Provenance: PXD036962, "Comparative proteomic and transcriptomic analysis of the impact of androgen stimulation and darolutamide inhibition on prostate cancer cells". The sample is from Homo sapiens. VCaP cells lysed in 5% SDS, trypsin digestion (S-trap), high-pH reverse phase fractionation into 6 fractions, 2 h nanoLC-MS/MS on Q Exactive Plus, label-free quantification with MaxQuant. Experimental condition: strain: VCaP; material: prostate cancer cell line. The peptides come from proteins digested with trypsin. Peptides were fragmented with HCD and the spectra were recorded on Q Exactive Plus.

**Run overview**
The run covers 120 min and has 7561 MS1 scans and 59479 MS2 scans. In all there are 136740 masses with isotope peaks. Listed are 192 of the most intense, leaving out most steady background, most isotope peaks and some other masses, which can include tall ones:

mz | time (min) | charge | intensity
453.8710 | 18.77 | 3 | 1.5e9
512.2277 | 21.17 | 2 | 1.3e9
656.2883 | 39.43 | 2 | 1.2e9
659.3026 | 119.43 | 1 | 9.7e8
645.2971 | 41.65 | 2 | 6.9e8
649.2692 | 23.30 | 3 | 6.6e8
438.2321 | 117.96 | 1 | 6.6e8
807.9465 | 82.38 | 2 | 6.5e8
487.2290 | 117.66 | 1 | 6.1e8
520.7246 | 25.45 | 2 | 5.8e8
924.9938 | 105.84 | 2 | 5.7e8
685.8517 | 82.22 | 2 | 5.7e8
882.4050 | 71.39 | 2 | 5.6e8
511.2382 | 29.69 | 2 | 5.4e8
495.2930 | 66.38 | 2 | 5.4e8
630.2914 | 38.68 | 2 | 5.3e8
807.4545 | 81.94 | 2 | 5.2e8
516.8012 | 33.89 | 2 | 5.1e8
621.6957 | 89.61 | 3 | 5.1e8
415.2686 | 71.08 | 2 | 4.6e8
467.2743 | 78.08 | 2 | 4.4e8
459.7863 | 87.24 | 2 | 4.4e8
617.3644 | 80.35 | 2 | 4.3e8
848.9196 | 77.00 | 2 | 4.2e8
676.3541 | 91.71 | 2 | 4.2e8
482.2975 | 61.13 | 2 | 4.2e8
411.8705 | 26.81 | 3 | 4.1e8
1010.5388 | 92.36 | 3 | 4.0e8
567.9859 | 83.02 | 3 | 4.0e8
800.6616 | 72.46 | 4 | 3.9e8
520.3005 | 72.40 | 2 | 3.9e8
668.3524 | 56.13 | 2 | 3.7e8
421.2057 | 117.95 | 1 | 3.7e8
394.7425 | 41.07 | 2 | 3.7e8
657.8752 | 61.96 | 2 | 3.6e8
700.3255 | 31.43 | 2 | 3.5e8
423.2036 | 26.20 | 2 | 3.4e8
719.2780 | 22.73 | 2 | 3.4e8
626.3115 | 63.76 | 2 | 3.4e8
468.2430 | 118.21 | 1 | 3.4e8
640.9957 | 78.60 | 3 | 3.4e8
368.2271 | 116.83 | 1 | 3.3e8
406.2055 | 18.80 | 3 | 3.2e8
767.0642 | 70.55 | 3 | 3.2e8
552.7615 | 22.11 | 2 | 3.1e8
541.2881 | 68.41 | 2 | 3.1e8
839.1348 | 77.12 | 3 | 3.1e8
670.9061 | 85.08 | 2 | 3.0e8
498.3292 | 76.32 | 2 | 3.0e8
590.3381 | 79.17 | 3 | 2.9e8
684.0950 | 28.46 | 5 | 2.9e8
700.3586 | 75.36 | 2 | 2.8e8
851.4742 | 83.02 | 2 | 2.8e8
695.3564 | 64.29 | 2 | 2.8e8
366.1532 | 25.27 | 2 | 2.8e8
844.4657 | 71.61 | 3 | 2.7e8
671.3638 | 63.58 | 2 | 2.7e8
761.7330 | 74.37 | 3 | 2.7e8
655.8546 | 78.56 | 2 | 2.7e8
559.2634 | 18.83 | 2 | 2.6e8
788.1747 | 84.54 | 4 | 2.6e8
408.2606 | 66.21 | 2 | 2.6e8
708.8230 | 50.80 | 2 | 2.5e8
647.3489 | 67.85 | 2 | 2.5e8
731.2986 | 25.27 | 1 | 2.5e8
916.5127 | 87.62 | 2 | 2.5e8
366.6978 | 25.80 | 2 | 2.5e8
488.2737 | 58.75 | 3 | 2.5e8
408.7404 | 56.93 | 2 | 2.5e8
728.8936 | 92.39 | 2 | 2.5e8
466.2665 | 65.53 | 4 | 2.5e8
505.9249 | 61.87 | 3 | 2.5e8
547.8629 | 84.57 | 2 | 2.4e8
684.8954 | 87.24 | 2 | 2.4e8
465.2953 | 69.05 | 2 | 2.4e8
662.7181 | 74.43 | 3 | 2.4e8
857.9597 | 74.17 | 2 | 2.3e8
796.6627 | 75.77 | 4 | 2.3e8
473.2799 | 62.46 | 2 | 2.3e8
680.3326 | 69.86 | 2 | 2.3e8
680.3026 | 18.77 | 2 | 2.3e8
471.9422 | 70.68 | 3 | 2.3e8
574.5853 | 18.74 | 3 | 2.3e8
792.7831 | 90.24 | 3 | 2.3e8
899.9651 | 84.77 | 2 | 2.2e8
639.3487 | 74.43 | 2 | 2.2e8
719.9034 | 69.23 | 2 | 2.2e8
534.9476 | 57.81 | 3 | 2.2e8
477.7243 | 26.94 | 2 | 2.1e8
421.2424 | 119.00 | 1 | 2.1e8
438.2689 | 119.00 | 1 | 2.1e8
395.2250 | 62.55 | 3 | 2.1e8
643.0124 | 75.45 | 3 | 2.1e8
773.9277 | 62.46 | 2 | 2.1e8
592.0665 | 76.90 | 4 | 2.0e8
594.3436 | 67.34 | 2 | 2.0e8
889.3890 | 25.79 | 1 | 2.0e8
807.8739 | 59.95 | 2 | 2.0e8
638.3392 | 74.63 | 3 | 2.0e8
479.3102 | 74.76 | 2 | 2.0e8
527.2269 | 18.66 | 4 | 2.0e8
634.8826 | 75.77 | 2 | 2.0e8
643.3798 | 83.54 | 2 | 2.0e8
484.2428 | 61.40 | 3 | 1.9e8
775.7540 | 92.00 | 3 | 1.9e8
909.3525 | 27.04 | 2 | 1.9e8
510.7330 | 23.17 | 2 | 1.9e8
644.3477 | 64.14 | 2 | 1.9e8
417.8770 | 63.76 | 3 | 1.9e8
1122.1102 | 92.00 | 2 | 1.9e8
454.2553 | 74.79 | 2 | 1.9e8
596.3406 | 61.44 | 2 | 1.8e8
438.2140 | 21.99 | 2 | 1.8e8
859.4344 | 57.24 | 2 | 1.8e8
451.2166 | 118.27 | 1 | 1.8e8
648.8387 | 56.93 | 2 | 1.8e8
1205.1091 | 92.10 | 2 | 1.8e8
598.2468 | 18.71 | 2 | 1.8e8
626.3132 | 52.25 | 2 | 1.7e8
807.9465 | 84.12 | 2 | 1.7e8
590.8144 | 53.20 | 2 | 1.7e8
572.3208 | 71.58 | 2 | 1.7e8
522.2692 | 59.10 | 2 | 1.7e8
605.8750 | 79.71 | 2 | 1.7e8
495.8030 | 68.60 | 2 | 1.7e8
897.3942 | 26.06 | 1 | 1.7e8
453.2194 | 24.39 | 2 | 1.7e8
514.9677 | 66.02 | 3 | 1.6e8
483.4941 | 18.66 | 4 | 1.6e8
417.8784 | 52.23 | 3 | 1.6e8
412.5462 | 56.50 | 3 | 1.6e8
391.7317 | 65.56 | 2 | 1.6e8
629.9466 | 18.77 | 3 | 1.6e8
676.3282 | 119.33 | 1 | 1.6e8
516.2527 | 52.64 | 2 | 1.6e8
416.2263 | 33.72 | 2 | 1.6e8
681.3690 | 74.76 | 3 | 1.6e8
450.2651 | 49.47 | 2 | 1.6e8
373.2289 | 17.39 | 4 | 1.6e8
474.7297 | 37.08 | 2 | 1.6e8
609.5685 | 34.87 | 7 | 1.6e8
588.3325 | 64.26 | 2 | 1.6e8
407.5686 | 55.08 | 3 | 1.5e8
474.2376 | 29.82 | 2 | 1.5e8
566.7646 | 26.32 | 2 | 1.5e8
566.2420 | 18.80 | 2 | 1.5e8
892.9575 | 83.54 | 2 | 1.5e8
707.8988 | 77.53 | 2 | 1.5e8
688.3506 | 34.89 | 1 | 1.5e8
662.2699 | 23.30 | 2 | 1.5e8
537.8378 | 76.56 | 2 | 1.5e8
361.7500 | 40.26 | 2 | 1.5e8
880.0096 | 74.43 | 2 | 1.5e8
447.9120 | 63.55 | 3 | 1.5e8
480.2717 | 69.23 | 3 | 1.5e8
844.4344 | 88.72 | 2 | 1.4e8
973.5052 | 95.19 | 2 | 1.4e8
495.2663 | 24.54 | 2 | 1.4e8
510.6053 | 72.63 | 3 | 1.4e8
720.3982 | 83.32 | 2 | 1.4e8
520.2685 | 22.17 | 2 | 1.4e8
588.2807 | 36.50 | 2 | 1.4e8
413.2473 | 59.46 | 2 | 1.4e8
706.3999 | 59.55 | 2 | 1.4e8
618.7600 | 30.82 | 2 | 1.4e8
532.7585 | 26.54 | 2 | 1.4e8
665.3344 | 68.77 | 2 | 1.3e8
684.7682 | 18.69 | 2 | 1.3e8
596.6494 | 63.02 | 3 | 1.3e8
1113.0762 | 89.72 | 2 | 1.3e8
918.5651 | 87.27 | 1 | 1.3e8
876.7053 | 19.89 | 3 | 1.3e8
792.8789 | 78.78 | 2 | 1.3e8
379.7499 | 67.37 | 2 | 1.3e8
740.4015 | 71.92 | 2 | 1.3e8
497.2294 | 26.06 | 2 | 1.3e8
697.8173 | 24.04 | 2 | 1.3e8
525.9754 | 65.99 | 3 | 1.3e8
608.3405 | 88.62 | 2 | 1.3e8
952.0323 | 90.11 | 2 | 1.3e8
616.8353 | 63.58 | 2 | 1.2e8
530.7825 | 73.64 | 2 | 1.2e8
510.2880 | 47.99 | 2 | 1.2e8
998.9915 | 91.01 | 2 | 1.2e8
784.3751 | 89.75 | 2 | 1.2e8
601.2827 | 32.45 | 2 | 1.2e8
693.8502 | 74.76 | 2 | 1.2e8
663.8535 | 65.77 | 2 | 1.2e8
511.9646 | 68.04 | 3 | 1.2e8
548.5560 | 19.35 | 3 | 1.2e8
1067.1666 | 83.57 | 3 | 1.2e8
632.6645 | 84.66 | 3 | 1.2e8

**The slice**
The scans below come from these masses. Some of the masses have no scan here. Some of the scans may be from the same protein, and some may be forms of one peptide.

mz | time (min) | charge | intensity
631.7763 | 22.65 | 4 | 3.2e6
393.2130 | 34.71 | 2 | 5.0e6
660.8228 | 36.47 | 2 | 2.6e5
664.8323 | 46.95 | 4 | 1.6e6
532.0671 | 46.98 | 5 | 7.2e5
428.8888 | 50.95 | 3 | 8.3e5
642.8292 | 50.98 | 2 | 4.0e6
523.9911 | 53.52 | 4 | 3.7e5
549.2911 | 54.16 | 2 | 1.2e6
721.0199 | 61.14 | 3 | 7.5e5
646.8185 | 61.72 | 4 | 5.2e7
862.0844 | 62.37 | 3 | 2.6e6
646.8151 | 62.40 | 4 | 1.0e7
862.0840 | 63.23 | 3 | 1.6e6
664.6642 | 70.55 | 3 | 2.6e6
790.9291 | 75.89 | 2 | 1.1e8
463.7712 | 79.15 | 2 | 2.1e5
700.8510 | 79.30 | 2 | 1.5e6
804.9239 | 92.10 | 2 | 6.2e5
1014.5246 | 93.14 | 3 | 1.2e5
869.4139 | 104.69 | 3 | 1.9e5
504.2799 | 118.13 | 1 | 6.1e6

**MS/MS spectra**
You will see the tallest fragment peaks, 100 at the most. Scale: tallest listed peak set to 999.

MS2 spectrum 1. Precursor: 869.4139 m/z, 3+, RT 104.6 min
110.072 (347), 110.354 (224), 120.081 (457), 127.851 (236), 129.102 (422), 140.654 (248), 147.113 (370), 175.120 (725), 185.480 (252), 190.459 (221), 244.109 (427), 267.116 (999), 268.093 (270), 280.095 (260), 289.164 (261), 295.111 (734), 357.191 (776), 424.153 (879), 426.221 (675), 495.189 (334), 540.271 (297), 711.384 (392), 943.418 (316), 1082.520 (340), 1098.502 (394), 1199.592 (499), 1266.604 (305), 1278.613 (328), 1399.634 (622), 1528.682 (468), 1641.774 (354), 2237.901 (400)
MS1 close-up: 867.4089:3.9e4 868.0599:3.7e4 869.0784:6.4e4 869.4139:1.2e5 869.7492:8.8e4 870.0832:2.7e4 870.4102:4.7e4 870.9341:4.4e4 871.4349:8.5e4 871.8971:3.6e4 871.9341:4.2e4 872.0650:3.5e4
Peak annotations:
175.120: y1
289.164: y2
426.221: y3
711.384: y6
1098.502: y9
1399.634: y12
1528.682: y13
1641.774: y14
295.111: b2
424.153: b3
495.189: b4
1082.520: y19-H2O++
267.116: a2
244.109: internal-GW
357.191: internal-IGW
110.072: H immonium
120.081: F immonium
Sequence: M(ox)FEAIGWILEEATEEETALHNR at M+1 (confidence 99%)
Protein: Polyamine-transporting ATPase 13A3 (ATP13A3, Q9H7F0)

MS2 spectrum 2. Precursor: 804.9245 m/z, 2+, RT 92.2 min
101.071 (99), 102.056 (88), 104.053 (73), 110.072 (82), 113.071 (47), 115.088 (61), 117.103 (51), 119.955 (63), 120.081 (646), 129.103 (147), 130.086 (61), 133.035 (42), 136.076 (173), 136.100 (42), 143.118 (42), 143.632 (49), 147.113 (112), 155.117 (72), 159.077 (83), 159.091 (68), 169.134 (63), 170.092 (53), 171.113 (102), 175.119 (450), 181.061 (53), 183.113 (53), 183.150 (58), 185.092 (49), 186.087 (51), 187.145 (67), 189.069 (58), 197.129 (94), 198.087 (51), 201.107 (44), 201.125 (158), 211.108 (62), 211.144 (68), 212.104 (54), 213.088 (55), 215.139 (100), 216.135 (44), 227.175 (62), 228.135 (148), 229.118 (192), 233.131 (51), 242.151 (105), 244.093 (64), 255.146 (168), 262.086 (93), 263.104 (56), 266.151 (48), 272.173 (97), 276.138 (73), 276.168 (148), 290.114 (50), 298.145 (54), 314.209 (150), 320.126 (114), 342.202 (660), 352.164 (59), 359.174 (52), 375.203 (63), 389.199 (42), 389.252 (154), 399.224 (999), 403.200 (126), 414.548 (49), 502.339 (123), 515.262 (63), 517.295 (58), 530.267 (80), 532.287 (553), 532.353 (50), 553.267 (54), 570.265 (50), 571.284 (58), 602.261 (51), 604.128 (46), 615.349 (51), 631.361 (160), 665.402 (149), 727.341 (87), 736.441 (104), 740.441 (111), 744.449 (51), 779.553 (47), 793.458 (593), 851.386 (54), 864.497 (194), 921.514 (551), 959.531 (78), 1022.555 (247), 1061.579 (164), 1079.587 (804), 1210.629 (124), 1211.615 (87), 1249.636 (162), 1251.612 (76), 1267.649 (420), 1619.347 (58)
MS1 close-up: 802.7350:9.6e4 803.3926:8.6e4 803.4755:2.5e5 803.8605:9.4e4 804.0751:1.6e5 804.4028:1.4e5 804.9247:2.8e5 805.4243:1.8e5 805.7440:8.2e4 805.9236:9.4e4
Peak annotations:
175.119: y1
276.168: y2
389.252: y3
502.339: y4
665.402: y5
736.441: y6
793.458: y7
864.497: y8
921.514: y9
1022.555: y10
1079.587: y11
1210.629: y12
1267.649: y13
229.118: b2
342.202: b3
399.224: b4
530.267: b5
1061.579: y11-H2O
1249.636: y13-H2O
211.108: b2-H2O
727.341: b8-H2O
201.125: a2
314.209: a3
143.118: internal-IG-CO
159.077: internal-GT
171.113: internal-IG
186.087: internal-GAG
187.145: internal-LT-CO
189.069: internal-GM
197.129: internal-LT-H2O
215.139: internal-LT
227.175: internal-II
359.174: internal-IGMG
104.053: M immonium
136.076: Y immonium
Sequence: (fo)-SIIGMGTGAGAYILTR (confidence 90%)
Protein: Protein NDRG1 (NDRG1, Q92597)

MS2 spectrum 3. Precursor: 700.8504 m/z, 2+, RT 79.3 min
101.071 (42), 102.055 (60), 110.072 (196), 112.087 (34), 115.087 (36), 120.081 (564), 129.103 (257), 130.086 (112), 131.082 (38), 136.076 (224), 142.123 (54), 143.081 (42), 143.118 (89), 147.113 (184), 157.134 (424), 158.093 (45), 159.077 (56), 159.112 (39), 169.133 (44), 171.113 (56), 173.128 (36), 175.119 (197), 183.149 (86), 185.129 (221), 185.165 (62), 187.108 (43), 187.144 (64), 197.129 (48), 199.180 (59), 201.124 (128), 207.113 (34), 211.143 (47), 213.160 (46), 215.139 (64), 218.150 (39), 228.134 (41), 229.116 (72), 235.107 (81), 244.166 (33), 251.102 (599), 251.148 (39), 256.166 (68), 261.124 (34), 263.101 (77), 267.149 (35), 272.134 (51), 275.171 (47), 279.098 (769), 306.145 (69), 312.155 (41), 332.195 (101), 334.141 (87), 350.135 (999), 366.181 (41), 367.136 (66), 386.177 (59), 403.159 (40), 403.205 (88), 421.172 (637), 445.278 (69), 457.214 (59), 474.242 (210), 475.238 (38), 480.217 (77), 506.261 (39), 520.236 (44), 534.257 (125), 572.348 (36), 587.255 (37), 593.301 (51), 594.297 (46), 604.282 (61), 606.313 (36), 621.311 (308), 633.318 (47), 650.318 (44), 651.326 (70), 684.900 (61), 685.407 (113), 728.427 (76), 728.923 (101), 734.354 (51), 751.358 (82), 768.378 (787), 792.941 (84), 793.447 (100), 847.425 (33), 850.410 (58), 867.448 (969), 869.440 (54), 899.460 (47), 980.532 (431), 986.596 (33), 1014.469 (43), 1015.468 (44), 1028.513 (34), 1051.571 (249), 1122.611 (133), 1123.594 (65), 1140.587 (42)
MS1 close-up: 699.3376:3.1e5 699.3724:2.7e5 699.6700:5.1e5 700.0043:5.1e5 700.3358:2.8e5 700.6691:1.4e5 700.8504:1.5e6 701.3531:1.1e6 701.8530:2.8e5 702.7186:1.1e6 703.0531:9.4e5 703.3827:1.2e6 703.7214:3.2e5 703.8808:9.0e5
Peak annotations:
175.119: y1
403.205: y3
474.242: y4
621.311: y5
768.378: y6
867.448: y7
980.532: y8
1051.571: y9
1122.611: y10
279.098: b2
350.135: b3
421.172: b4
534.257: b5
158.093: y1-NH3
272.134: y2-NH3
386.177: y3-NH3
457.214: y4-NH3
604.282: y5-NH3
751.358: y6-NH3
403.159: b4-H2O
251.102: a2
506.261: a5
115.087: internal-AA-CO
143.081: internal-AA
157.134: internal-AI-CO
185.129: internal-AI
185.165: internal-IV-CO
207.113: internal-YA-CO
213.160: internal-IV
235.107: internal-YA
256.166: internal-AAI
306.145: internal-YAA
366.181: internal-FFA
112.087: R-NH3 immonium
120.081: F immonium
136.076: Y immonium
Sequence: DYAAIVFFANNR (confidence 99%)
Protein: Acidic fibroblast growth factor intracellular-binding protein (FIBP, O43427)

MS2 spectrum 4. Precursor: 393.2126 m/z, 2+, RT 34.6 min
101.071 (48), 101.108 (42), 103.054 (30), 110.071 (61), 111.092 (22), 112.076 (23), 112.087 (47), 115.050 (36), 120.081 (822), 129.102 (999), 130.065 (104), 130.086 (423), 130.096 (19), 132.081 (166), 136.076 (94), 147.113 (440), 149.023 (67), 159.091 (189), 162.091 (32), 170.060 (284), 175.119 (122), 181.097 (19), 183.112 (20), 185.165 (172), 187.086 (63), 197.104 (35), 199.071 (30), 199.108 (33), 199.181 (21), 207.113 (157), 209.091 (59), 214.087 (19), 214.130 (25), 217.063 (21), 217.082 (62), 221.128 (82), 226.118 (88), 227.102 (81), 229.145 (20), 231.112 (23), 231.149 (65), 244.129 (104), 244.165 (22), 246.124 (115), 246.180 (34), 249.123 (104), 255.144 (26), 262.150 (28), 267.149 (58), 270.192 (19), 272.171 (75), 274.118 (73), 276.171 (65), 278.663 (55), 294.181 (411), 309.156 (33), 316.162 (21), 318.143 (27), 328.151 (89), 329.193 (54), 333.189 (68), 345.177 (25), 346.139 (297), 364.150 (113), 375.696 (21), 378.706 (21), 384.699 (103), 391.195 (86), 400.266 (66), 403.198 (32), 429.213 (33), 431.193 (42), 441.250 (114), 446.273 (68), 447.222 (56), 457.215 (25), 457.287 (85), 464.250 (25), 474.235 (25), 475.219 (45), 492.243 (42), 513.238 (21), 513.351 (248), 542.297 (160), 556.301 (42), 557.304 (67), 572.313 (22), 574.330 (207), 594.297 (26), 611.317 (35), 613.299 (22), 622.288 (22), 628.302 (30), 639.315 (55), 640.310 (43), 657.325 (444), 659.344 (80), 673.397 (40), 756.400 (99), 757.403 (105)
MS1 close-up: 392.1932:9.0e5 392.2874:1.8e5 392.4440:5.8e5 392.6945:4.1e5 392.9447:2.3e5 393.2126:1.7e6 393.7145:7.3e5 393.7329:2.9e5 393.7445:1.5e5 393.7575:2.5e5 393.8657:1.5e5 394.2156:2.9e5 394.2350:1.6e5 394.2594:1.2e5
Peak annotations:
147.113: y1
244.165: y2
542.297: y5
657.325: y6
244.129: b2
639.315: b6
129.102: y1-H2O
130.086: y1-NH3
226.118: b2-H2O
227.102: b2-NH3
622.288: b6-NH3
101.108: a1
611.317: a6
384.699: precursor-NH3++
Sequence: KN(deam)PSNPK (confidence 80%); or DKPSNPK (confidence 10%)
Protein: Transcriptional regulator QRICH1 (QRICH1, Q2TAL8), if the peptide is right

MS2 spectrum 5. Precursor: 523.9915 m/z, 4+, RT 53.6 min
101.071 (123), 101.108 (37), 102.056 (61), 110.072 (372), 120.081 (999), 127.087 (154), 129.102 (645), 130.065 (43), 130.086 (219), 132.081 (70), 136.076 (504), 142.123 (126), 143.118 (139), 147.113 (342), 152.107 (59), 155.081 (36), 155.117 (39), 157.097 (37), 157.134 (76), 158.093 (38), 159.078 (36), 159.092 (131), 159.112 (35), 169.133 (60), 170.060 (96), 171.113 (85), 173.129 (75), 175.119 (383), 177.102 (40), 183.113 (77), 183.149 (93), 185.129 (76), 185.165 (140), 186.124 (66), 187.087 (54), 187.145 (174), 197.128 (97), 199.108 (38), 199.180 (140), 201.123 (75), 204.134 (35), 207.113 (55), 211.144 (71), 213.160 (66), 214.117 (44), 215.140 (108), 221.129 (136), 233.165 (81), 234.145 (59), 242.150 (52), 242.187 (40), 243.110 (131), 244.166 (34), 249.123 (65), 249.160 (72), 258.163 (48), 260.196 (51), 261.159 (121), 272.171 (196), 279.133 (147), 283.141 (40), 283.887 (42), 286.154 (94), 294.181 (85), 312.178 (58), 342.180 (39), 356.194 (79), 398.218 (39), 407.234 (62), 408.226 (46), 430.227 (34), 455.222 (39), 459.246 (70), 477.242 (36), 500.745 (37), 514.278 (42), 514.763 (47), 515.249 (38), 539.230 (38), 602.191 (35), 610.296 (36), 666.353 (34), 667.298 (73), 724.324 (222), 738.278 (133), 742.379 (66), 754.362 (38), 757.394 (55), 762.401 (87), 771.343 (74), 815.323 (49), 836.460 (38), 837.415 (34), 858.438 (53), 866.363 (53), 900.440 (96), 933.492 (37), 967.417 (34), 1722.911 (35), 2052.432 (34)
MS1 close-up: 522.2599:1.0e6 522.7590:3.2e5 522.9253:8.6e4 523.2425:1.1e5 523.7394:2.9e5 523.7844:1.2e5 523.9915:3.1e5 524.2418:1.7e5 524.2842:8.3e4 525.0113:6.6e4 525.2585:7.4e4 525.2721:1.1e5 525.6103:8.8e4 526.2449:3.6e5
Peak annotations: no assignments
Sequence: unidentified

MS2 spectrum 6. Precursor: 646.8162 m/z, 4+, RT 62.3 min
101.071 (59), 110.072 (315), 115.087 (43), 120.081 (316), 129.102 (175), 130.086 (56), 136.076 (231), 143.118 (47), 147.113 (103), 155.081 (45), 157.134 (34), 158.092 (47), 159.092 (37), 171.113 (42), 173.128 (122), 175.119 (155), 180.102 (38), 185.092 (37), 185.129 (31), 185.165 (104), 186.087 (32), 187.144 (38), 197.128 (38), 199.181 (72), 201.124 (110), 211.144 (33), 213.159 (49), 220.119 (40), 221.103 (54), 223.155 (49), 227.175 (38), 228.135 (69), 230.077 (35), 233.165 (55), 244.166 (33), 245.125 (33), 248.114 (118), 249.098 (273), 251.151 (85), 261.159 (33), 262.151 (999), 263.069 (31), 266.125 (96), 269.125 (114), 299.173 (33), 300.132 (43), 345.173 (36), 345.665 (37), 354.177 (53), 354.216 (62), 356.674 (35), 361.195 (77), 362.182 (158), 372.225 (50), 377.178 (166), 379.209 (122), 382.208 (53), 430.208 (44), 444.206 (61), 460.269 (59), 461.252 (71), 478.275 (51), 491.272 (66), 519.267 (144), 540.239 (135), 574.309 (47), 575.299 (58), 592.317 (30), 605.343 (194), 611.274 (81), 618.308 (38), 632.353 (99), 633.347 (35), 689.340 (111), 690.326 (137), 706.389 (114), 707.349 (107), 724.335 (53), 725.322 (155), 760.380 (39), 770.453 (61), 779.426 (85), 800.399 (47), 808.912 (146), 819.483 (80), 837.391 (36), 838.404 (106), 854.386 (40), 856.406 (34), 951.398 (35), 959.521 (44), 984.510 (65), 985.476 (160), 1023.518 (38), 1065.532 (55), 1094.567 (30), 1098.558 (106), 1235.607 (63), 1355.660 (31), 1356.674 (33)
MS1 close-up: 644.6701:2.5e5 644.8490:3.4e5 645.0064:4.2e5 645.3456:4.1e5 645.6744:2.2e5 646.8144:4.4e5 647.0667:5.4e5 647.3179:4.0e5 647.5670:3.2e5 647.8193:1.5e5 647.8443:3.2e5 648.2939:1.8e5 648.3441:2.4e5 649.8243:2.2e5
Peak annotations:
175.119: y1
262.151: y2
377.178: y3
540.239: y4
611.274: y5
725.322: y6
838.404: y7
985.476: y8
1098.558: y9
1235.607: y10
618.308: y10++
760.380: y13++
808.912: y14++
266.125: b2
379.209: b3
478.275: b4
592.317: b5
707.349: b6
354.177: b6++
854.386: b7
800.399: b14++
158.092: y1-NH3
245.125: y2-NH3
248.114: b2-H2O
249.098: b2-NH3
361.195: b3-H2O
362.182: b3-NH3
460.269: b4-H2O
461.252: b4-NH3
574.309: b5-H2O
575.299: b5-NH3
689.340: b6-H2O
690.326: b6-NH3
345.173: b6-H2O++
345.665: b6-NH3++
951.398: b8-NH3
101.071: a1
155.081: internal-PG
185.165: internal-IV-CO
186.087: internal-NA
213.159: internal-IV
223.155: internal-HI-CO
228.135: internal-NL
230.077: internal-ND
233.165: internal-LF-CO
251.151: internal-HI
261.159: internal-LF
263.069: internal-DM(ox)
269.125: internal-NPG
299.173: internal-INA
382.208: internal-PGNL
519.267: internal-PGNLH
632.353: internal-PGNLHL
110.072: H immonium
120.081: F immonium
136.076: Y immonium
Sequence: QHIVNDM(ox)NPGNLHLFINAYN(deam)SR (confidence 99%)
Protein: Protein NDRG1 (NDRG1, Q92597)

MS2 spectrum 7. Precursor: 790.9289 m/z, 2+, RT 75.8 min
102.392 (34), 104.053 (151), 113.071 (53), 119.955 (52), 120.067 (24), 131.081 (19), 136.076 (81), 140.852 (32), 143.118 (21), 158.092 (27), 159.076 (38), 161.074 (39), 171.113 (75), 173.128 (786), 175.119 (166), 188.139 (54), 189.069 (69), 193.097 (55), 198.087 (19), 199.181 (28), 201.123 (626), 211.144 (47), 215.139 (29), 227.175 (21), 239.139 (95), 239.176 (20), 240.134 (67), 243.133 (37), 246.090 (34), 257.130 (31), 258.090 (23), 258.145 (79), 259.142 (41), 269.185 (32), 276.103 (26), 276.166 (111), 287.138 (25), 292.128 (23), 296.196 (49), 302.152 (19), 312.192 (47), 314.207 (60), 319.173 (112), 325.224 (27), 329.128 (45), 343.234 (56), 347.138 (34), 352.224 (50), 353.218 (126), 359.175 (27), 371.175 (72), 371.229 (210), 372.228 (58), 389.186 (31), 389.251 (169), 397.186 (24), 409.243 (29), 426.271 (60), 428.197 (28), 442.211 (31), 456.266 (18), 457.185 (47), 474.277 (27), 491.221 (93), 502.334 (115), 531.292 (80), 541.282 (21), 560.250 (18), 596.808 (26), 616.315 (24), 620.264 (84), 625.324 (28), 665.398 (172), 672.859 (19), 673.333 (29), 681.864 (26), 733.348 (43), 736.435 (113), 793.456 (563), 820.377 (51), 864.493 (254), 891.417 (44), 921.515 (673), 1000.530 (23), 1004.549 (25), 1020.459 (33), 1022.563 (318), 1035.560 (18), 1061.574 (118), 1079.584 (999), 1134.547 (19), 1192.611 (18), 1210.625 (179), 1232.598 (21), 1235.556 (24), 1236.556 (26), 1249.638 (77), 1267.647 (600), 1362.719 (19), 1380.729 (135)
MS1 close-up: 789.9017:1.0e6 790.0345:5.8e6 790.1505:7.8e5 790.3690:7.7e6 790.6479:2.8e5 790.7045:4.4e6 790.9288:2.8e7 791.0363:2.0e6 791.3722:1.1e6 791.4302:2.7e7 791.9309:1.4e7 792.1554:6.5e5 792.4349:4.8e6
Relative to scan 2, the neutral mass is about 27.99 Da lighter. Shared peaks include that scan's y6, y7, y8, y9, y10, y11, y12 and y13. Shifted by that mass: that scan's b2 to 201.123, b3 to 314.207, b4 to 371.229.
Peak annotations:
175.119: y1
276.166: y2
389.251: y3
502.334: y4
665.398: y5
736.435: y6
793.456: y7
864.493: y8
921.515: y9
1022.563: y10
1079.584: y11
1210.625: y12
1267.647: y13
1380.729: y14
201.123: b2
314.207: b3
371.229: b4
1192.611: b13
158.092: y1-NH3
259.142: y2-NH3
372.228: y3-NH3
1004.549: y10-H2O
1061.574: y11-H2O
531.292: y11-H2O++
596.808: y12-H2O++
1249.638: y13-H2O
625.324: y13-H2O++
1362.719: y14-H2O
681.864: y14-H2O++
296.196: b3-H2O
353.218: b4-H2O
541.282: b6-H2O
173.128: a2
343.234: a4
131.081: internal-GT-CO
143.118: internal-IG-CO
159.076: internal-GT
161.074: internal-GM-CO
171.113: internal-IG
189.069: internal-GM
199.181: internal-II-CO
215.139: internal-LT
227.175: internal-II
246.090: internal-GMG
287.138: internal-GTGA
292.128: internal-GAY
302.152: internal-IGM
347.138: internal-GMGT
359.175: internal-IGMG
104.053: M immonium
136.076: Y immonium
Sequence: SIIGMGTGAGAYILTR (confidence 99%)
Protein: Protein NDRG1 (NDRG1, Q92597)

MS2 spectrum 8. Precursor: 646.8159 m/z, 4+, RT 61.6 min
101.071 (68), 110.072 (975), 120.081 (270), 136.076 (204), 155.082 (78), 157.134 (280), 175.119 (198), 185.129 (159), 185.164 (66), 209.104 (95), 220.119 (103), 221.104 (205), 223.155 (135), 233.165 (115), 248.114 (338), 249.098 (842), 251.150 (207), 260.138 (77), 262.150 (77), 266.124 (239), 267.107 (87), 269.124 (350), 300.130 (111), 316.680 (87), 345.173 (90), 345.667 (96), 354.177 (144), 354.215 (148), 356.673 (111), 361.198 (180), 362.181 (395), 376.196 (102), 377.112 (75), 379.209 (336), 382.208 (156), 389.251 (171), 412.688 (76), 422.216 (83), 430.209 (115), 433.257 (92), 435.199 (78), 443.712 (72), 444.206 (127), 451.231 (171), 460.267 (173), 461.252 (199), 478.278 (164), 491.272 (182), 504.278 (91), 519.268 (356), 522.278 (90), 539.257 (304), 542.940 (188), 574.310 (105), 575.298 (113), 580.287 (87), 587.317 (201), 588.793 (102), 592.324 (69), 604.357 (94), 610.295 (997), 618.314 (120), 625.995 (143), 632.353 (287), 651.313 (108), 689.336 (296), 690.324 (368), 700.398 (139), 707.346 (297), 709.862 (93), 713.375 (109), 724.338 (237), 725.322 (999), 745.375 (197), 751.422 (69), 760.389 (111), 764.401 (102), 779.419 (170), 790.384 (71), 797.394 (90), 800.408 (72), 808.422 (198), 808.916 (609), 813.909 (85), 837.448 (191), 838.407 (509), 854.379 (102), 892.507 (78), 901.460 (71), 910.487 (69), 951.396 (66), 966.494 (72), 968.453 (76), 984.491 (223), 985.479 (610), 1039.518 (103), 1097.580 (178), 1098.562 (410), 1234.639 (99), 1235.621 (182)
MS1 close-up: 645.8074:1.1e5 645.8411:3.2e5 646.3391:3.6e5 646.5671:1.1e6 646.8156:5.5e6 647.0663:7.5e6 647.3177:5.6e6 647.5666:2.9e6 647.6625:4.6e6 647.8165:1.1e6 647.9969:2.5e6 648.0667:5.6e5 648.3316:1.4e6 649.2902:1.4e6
The same precursor as scan 6. A modification may sit on another residue here, which would move the fragments between the two sites. Recurring here: scan 6's y6, y7, y8, y9, y10, y10++, y13++ and y14++.
Peak annotations:
175.119: y1
262.150: y2
376.196: y3
539.257: y4
610.295: y5
725.322: y6
838.407: y7
985.479: y8
1098.562: y9
1235.621: y10
618.314: y10++
760.389: y13++
808.916: y14++
266.124: b2
379.209: b3
478.278: b4
592.324: b5
707.346: b6
354.177: b6++
854.379: b7
968.453: y8-NH3
800.408: y14-NH3++
248.114: b2-H2O
249.098: b2-NH3
361.198: b3-H2O
362.181: b3-NH3
460.267: b4-H2O
461.252: b4-NH3
574.310: b5-H2O
575.298: b5-NH3
689.336: b6-H2O
690.324: b6-NH3
345.173: b6-H2O++
345.667: b6-NH3++
790.384: b7-CH4SO
951.396: b8-NH3
101.071: a1
155.082: internal-PG
223.155: internal-HI-CO
251.150: internal-HI
269.124: internal-NPG
377.112: internal-NDM(ox)
382.208: internal-PGNL
422.216: internal-GNLH
519.268: internal-PGNLH
632.353: internal-PGNLHL
110.072: H immonium
120.081: F immonium
136.076: Y immonium
Sequence: QHIVNDM(ox)NPGNLHLFIN(deam)AYNSR (confidence 99%)
Protein: Protein NDRG1 (NDRG1, Q92597)

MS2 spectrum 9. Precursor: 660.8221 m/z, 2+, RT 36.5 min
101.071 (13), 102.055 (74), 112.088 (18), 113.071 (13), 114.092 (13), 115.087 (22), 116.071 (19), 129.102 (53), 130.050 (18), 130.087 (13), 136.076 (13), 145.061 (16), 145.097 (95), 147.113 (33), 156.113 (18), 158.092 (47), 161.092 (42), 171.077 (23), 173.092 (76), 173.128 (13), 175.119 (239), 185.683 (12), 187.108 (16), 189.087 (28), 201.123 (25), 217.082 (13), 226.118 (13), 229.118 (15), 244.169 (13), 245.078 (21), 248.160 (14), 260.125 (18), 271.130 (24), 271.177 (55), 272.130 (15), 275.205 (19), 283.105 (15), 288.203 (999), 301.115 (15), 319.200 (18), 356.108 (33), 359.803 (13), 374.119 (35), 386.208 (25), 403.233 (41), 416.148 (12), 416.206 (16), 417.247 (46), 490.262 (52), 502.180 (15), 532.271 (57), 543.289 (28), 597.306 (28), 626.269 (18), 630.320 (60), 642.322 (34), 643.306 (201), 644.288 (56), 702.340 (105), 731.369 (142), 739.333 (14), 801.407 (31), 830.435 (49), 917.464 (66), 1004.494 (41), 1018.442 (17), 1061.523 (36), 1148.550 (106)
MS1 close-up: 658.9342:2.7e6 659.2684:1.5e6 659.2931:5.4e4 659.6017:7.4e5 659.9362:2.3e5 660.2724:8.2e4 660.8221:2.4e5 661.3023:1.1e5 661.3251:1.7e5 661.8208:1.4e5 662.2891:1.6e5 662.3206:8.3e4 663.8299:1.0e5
Peak annotations:
175.119: y1
543.289: y5
630.320: y6
731.369: y7
830.435: y8
917.464: y9
1004.494: y10
1061.523: y11
1148.550: y12
173.092: b2
260.125: b3
158.092: y1-NH3
145.097: a2
112.088: R-NH3 immonium
Sequence: TASGSSVTSLD(-h2o)GTR (confidence 75%); or TASGSSVTSLDGT(-h2o)R (confidence 10%)
Protein: Protein NDRG1 (NDRG1, Q92597)

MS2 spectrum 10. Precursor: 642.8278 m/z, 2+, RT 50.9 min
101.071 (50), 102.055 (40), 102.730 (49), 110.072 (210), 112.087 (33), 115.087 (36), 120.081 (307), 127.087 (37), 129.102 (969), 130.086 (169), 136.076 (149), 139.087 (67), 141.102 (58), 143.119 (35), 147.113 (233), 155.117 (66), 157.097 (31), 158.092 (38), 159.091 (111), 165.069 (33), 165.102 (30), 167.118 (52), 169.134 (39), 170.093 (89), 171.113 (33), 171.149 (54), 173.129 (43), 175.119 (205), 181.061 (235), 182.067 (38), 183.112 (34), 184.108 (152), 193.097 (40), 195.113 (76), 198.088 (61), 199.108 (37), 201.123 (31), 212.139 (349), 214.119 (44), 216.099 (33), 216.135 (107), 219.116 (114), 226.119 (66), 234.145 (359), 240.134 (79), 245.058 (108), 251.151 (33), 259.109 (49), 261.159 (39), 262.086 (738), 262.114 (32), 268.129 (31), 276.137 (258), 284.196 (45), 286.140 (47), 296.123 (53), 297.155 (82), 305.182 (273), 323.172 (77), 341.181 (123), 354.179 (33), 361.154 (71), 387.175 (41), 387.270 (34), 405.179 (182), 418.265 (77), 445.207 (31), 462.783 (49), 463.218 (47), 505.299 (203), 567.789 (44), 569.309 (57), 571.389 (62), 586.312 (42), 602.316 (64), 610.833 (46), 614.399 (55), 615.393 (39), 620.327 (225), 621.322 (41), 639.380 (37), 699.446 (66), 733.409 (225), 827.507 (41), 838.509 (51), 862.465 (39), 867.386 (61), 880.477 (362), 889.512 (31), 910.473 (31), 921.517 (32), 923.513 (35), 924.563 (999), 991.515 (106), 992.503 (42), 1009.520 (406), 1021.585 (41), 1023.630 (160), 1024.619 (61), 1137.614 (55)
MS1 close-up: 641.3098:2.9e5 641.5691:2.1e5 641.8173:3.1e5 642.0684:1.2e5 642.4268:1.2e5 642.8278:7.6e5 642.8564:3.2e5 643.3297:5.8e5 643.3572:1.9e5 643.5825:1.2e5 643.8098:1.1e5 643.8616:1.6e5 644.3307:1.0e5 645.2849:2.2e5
Peak annotations:
147.113: y1
234.145: y2
305.182: y3
418.265: y4
505.299: y5
620.327: y6
733.409: y7
880.477: y8
1009.520: y9
1137.614: y10
569.309: y10++
276.137: b2
405.179: b3
867.386: b7
129.102: y1-H2O
130.086: y1-NH3
216.135: y2-H2O
602.316: y6-H2O
862.465: y8-H2O
991.515: y9-H2O
212.139: b2-CH4SO
259.109: b2-NH3
341.181: b3-CH4SO
610.833: precursor-CH4SO++
463.218: internal-FLDS
102.055: E immonium
120.081: F immonium
Sequence: M(ox)KEFLDSLASK (confidence 99%)
Protein: Transcriptional regulator QRICH1 (QRICH1, Q2TAL8)

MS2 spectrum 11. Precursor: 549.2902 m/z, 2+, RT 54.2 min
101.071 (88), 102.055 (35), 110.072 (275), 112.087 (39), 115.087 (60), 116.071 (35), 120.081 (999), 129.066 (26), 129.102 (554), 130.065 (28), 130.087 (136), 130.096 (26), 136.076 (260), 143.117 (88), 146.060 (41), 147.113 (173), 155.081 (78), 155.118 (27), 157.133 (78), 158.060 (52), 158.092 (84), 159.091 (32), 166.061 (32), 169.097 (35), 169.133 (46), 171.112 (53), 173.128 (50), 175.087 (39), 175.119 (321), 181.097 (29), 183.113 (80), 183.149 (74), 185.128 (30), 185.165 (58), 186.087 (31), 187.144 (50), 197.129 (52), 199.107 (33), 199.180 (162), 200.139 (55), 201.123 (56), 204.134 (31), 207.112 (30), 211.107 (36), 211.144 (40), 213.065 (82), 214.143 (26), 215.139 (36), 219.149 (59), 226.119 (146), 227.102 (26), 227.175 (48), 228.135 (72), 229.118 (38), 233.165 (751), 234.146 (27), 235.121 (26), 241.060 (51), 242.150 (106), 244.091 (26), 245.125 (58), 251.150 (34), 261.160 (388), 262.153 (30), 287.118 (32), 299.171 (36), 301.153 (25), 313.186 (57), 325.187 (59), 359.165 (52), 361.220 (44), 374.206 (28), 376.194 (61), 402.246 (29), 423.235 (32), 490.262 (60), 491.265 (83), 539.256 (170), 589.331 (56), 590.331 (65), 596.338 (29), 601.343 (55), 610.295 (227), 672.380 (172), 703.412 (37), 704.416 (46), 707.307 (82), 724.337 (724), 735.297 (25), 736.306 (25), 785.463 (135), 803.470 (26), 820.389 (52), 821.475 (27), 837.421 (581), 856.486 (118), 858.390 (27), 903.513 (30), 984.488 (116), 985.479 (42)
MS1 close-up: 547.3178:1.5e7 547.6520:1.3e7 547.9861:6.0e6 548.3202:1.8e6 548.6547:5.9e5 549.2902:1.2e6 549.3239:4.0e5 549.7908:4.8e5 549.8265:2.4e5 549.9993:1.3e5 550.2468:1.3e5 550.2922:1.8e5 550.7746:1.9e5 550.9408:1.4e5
Relative to scan 8, the neutral mass is about 1486.67 Da lighter. Shared peaks include that scan's y1, y2, y3, y4 and y5.
Peak annotations:
175.119: y1
262.153: y2
376.194: y3
539.256: y4
610.295: y5
724.337: y6
837.421: y7
984.488: y8
261.160: b2
158.092: y1-NH3
245.125: y2-NH3
359.165: y3-NH3
707.307: y6-NH3
820.389: y7-NH3
233.165: a2
186.087: internal-NA
200.139: internal-IN-CO
228.135: internal-IN
299.171: internal-INA
112.087: R-NH3 immonium
120.081: F immonium
136.076: Y immonium
Sequence: LFINAYNSR (confidence 99%)
Protein: Protein NDRG1 (NDRG1, Q92597)

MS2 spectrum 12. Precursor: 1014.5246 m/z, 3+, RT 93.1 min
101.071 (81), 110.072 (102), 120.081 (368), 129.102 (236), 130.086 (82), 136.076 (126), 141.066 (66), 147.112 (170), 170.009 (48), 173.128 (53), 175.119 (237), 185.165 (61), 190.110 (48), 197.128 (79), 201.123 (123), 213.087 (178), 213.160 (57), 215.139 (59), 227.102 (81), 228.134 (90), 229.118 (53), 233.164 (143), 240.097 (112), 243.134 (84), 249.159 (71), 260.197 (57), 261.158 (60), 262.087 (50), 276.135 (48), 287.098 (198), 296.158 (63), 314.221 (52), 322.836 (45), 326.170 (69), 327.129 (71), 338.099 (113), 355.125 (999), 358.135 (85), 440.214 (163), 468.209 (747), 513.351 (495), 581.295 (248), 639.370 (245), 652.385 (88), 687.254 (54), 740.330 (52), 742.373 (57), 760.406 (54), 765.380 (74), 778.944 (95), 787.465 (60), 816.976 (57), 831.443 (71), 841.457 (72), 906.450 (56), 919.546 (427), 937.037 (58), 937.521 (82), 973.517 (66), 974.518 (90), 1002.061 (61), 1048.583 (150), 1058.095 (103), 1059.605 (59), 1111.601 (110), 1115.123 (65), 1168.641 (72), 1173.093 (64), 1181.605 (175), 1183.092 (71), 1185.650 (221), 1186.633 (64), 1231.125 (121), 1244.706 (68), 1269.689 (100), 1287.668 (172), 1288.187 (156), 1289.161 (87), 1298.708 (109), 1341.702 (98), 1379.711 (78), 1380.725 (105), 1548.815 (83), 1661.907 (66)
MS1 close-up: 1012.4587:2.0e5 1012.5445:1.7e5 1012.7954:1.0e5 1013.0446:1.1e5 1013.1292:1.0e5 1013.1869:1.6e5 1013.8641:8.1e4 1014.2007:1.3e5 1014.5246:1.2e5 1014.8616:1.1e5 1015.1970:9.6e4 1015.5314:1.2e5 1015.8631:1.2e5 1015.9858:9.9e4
Peak annotations:
175.119: y1
652.385: y5
919.546: y8
1048.583: y9
1185.650: y10
1298.708: y11
1548.815: y13
1661.907: y14
831.443: y14++
1181.605: y21++
1231.125: y22++
1287.668: y23++
240.097: b2
355.125: b3
468.209: b4
581.295: b5
1168.641: y10-NH3
1173.093: y21-NH3++
338.099: b3-NH3
327.129: a3
440.214: a4
173.128: internal-LS-CO
185.165: internal-LV-CO
197.128: internal-LT-H2O
201.123: internal-LS
213.087: internal-PD
213.160: internal-LV
215.139: internal-LT
227.102: internal-EP
228.134: internal-NL
229.118: internal-DI
326.170: internal-PDI
110.072: H immonium
136.076: Y immonium
Sequence: (fo)-NPDILVGENDLTALSYLHEPAVLHNLR (confidence 85%)
Protein: Unconventional myosin-Vc (MYO5C, Q9NQX4) (or a close relative)

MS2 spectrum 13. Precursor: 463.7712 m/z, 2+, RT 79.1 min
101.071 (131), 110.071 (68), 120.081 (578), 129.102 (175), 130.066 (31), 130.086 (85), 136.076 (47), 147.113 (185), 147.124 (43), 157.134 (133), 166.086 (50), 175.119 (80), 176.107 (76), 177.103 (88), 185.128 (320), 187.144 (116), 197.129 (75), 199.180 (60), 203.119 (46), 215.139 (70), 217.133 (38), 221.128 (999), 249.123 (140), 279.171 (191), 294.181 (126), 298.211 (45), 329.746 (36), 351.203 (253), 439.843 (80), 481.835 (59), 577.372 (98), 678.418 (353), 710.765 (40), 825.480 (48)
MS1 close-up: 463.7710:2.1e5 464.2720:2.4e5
Peak annotations:
147.113: y1
294.181: y2
351.203: y3
577.372: y5
678.418: y6
825.480: y7
249.123: b2
129.102: y1-H2O
130.086: y1-NH3
221.128: a2
187.144: internal-TL-CO
197.129: internal-TL-H2O
215.139: internal-TL
120.081: F immonium
Sequence: TFTLLGFK (confidence 99%)
Protein: Unconventional myosin-Vc (MYO5C, Q9NQX4)

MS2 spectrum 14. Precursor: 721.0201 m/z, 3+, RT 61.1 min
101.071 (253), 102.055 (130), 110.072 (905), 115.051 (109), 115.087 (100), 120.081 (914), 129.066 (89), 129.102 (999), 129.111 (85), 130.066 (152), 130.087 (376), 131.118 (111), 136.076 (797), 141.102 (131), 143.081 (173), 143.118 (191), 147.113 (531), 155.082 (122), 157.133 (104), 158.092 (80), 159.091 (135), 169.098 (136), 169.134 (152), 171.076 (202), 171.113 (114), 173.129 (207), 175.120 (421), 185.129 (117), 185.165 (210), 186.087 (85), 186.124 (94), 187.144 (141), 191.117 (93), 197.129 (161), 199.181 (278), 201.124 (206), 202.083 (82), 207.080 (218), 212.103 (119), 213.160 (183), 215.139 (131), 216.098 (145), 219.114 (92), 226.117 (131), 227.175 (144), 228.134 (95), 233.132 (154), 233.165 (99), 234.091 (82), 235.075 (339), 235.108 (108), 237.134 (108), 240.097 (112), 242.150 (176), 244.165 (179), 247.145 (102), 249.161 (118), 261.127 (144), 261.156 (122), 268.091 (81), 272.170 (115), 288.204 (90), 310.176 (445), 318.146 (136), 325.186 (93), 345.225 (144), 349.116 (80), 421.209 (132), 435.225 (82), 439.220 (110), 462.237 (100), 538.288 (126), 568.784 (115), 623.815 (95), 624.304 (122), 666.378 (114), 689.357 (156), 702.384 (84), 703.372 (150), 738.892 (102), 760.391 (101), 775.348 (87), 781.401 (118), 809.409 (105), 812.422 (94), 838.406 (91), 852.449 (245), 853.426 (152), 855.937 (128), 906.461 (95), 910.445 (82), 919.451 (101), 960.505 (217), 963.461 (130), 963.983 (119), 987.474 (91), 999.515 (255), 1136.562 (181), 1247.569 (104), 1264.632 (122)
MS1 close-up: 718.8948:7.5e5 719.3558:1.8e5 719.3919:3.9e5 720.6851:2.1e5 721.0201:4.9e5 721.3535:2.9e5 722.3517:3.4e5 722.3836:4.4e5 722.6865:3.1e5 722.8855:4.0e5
Peak annotations:
147.113: y1
310.176: y2
439.220: y3
538.288: y4
666.378: y5
781.401: y6
852.449: y7
999.515: y8
1136.562: y9
568.784: y9++
1264.632: y10
689.357: y11++
738.892: y12++
812.422: y13++
855.937: y14++
906.461: y15++
235.075: b2
349.116: b3
129.102: y1-H2O
130.087: y1-NH3
421.209: y3-H2O
325.186: y5-NH3++
623.815: y10-H2O++
624.304: y10-NH3++
171.076: b2-CH4SO
207.080: a2
435.225: internal-TSFV
101.071: Q immonium
102.055: E immonium
110.072: H immonium
120.081: F immonium
136.076: Y immonium
Sequence: M(ox)SNTSFVIQHFADKVEYK at M+1 (confidence 99%)
Protein: Unconventional myosin-Vc (MYO5C, Q9NQX4)

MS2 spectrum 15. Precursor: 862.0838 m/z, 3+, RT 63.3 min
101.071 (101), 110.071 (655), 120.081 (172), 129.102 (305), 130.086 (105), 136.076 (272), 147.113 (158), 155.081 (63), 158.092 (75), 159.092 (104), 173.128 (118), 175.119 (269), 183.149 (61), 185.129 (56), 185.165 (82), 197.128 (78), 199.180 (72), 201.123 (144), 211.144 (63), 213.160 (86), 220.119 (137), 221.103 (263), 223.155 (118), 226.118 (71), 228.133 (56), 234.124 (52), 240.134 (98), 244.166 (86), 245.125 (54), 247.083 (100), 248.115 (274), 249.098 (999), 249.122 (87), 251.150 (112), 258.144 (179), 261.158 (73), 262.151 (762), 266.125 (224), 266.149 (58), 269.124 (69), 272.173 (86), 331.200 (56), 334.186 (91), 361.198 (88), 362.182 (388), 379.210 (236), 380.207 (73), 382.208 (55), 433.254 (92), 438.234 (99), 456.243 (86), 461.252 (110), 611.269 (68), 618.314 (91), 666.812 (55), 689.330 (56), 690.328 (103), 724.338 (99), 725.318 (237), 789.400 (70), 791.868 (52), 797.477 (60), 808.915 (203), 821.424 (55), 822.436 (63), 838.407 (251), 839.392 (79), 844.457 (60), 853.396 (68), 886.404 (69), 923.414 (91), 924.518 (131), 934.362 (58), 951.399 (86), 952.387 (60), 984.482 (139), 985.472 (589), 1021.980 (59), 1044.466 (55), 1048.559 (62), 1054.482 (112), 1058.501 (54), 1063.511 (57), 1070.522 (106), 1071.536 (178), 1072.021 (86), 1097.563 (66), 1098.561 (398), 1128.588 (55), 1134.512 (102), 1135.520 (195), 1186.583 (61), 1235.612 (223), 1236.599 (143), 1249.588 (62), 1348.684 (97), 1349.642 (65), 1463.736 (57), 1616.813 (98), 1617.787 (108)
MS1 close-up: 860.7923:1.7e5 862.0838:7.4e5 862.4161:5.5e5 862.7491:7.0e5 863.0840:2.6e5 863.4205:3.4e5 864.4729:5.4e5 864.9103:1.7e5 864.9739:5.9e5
Same neutral mass as scan 8, in a different charge state, but 2 min later. A modification may sit on another residue here, which would move the fragments between the two sites. The peaks in common include that scan's y2, y6, y7, y8, y9, y10, y10++ and y14++.
Peak annotations:
175.119: y1
262.151: y2
611.269: y5
725.318: y6
838.407: y7
985.472: y8
1098.561: y9
1235.612: y10
618.314: y10++
1348.684: y11
1616.813: y14
808.915: y14++
266.125: b2
379.210: b3
1349.642: b12
158.092: y1-NH3
245.125: y2-NH3
248.115: b2-H2O
249.098: b2-NH3
361.198: b3-H2O
362.182: b3-NH3
461.252: b4-NH3
689.330: b6-H2O
690.328: b6-NH3
951.399: b8-NH3
1058.501: b10-CH4SO
666.812: b12-NH3++
791.868: b14-NH3++
101.071: a1
155.081: internal-PG
185.165: internal-IV-CO
213.160: internal-IV
223.155: internal-HI-CO
228.133: internal-NL
251.150: internal-HI
261.158: internal-LF
269.124: internal-NPG
382.208: internal-PGNL
110.071: H immonium
120.081: F immonium
136.076: Y immonium
Sequence: QHIVNDM(ox)NPGNLHLFINAYN(deam)SR (confidence 98%)
Protein: Protein NDRG1 (NDRG1, Q92597)

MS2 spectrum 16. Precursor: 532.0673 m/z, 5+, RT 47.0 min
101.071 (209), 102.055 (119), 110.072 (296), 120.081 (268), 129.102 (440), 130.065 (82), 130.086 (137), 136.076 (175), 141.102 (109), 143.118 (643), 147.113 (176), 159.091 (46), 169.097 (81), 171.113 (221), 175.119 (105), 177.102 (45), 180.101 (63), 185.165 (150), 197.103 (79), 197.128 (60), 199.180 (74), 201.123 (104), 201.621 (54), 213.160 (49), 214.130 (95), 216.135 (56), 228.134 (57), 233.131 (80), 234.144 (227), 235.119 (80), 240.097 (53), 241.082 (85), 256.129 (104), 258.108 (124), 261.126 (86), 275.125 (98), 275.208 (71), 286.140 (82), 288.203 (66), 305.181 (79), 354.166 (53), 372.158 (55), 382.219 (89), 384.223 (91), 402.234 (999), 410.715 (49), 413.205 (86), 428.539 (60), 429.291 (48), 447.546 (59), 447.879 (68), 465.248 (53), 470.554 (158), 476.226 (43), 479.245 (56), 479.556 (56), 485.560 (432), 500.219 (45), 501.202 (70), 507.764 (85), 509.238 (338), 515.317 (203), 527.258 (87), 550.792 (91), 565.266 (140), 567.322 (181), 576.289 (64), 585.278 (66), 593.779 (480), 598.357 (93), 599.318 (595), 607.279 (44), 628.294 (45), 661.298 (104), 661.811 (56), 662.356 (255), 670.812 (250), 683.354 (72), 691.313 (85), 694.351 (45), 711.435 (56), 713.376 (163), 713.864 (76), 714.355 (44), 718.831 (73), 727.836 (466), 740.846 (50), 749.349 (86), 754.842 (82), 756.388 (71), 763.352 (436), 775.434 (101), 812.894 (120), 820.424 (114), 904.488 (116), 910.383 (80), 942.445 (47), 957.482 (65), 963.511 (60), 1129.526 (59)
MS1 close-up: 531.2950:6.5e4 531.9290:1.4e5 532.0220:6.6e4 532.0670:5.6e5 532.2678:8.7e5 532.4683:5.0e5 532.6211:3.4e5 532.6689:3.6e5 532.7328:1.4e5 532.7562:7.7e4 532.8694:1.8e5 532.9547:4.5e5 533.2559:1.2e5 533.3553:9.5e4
Peak annotations:
147.113: y1
234.144: y2
305.181: y3
402.234: y4
201.621: y4++
515.317: y5
662.356: y6
775.434: y7
904.488: y8
214.130: b2
382.219: b4
683.354: b7
820.424: b8
410.715: b8++
957.482: b9
479.245: b9++
1129.526: b11
565.266: b11++
593.779: b12++
428.539: b13+++
670.812: b14++
447.546: b14+++
727.836: b15++
485.560: b15+++
763.352: b16++
509.238: b16+++
812.894: b17++
129.102: y1-H2O
130.086: y1-NH3
216.135: y2-H2O
384.223: y4-H2O
598.357: y6-CH4SO
711.435: y7-CH4SO
197.103: b2-NH3
661.811: b14-H2O++
718.831: b15-H2O++
754.842: b16-NH3++
141.102: internal-PA-CO
143.118: internal-AV-CO
169.097: internal-PA
171.113: internal-AV
228.134: internal-VQ
233.131: internal-IM(ox)-CO
240.097: internal-QE-H2O
256.129: internal-PAS
258.108: internal-QE
261.126: internal-IM(ox)
275.125: internal-HH
101.071: Q immonium
102.055: E immonium
110.072: H immonium
120.081: F immonium
447.879: b14+++ iso1
Sequence: GRPAPGFHHGDGPGNAVQEIM(ox)IPASK (confidence 99%)
Protein: Far upstream element-binding protein 1 (FUBP1, Q96AE4)

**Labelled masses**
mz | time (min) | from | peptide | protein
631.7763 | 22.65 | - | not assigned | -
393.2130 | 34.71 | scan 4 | KN(deam)PSNPK (uncertain) | QRICH1, if the peptide is right
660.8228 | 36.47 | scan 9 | TASGSSVTSLD(-h2o)GTR (site uncertain) | NDRG1
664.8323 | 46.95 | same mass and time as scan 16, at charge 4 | GRPAPGFHHGDGPGNAVQEIM(ox)IPASK | FUBP1
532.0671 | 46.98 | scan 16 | GRPAPGFHHGDGPGNAVQEIM(ox)IPASK | FUBP1
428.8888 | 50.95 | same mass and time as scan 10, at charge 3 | M(ox)KEFLDSLASK | QRICH1
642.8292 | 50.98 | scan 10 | M(ox)KEFLDSLASK | QRICH1
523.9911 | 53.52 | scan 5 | not assigned | -
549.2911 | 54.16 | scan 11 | LFINAYNSR | NDRG1
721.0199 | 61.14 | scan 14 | M(ox)SNTSFVIQHFADKVEYK at M+1 | MYO5C
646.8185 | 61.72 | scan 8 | QHIVNDM(ox)NPGNLHLFIN(deam)AYNSR | NDRG1
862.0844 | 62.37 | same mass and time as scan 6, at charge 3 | QHIVNDM(ox)NPGNLHLFINAYN(deam)SR | NDRG1
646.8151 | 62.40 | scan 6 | QHIVNDM(ox)NPGNLHLFINAYN(deam)SR | NDRG1
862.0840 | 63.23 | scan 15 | QHIVNDM(ox)NPGNLHLFINAYN(deam)SR | NDRG1
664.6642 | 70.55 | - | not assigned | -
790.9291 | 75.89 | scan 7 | SIIGMGTGAGAYILTR | NDRG1
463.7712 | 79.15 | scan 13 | TFTLLGFK | MYO5C
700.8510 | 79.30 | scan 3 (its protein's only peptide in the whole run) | DYAAIVFFANNR | FIBP (rests on one peptide)
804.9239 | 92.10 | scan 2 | (fo)-SIIGMGTGAGAYILTR | NDRG1
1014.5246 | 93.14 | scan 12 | (fo)-NPDILVGENDLTALSYLHEPAVLHNLR | MYO5C (or a close relative)
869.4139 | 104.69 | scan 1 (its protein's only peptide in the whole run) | M(ox)FEAIGWILEEATEEETALHNR at M+1 | ATP13A3 (rests on one peptide)
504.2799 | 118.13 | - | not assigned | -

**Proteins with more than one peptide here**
- Scans 2, 6, 7, 8, 9, 11 and 15: 4 peptides of Protein NDRG1 (NDRG1, Q92597). These scans cover residues 133-148, 213-234 and 328-341 of its 394 residues.
- Scans 12, 13 and 14: 3 peptides of Unconventional myosin-Vc (MYO5C, Q9NQX4). These scans cover residues 62-88, 309-316 and 541-558 of its 1742 residues. 1 of the peptides could also come from a close relative.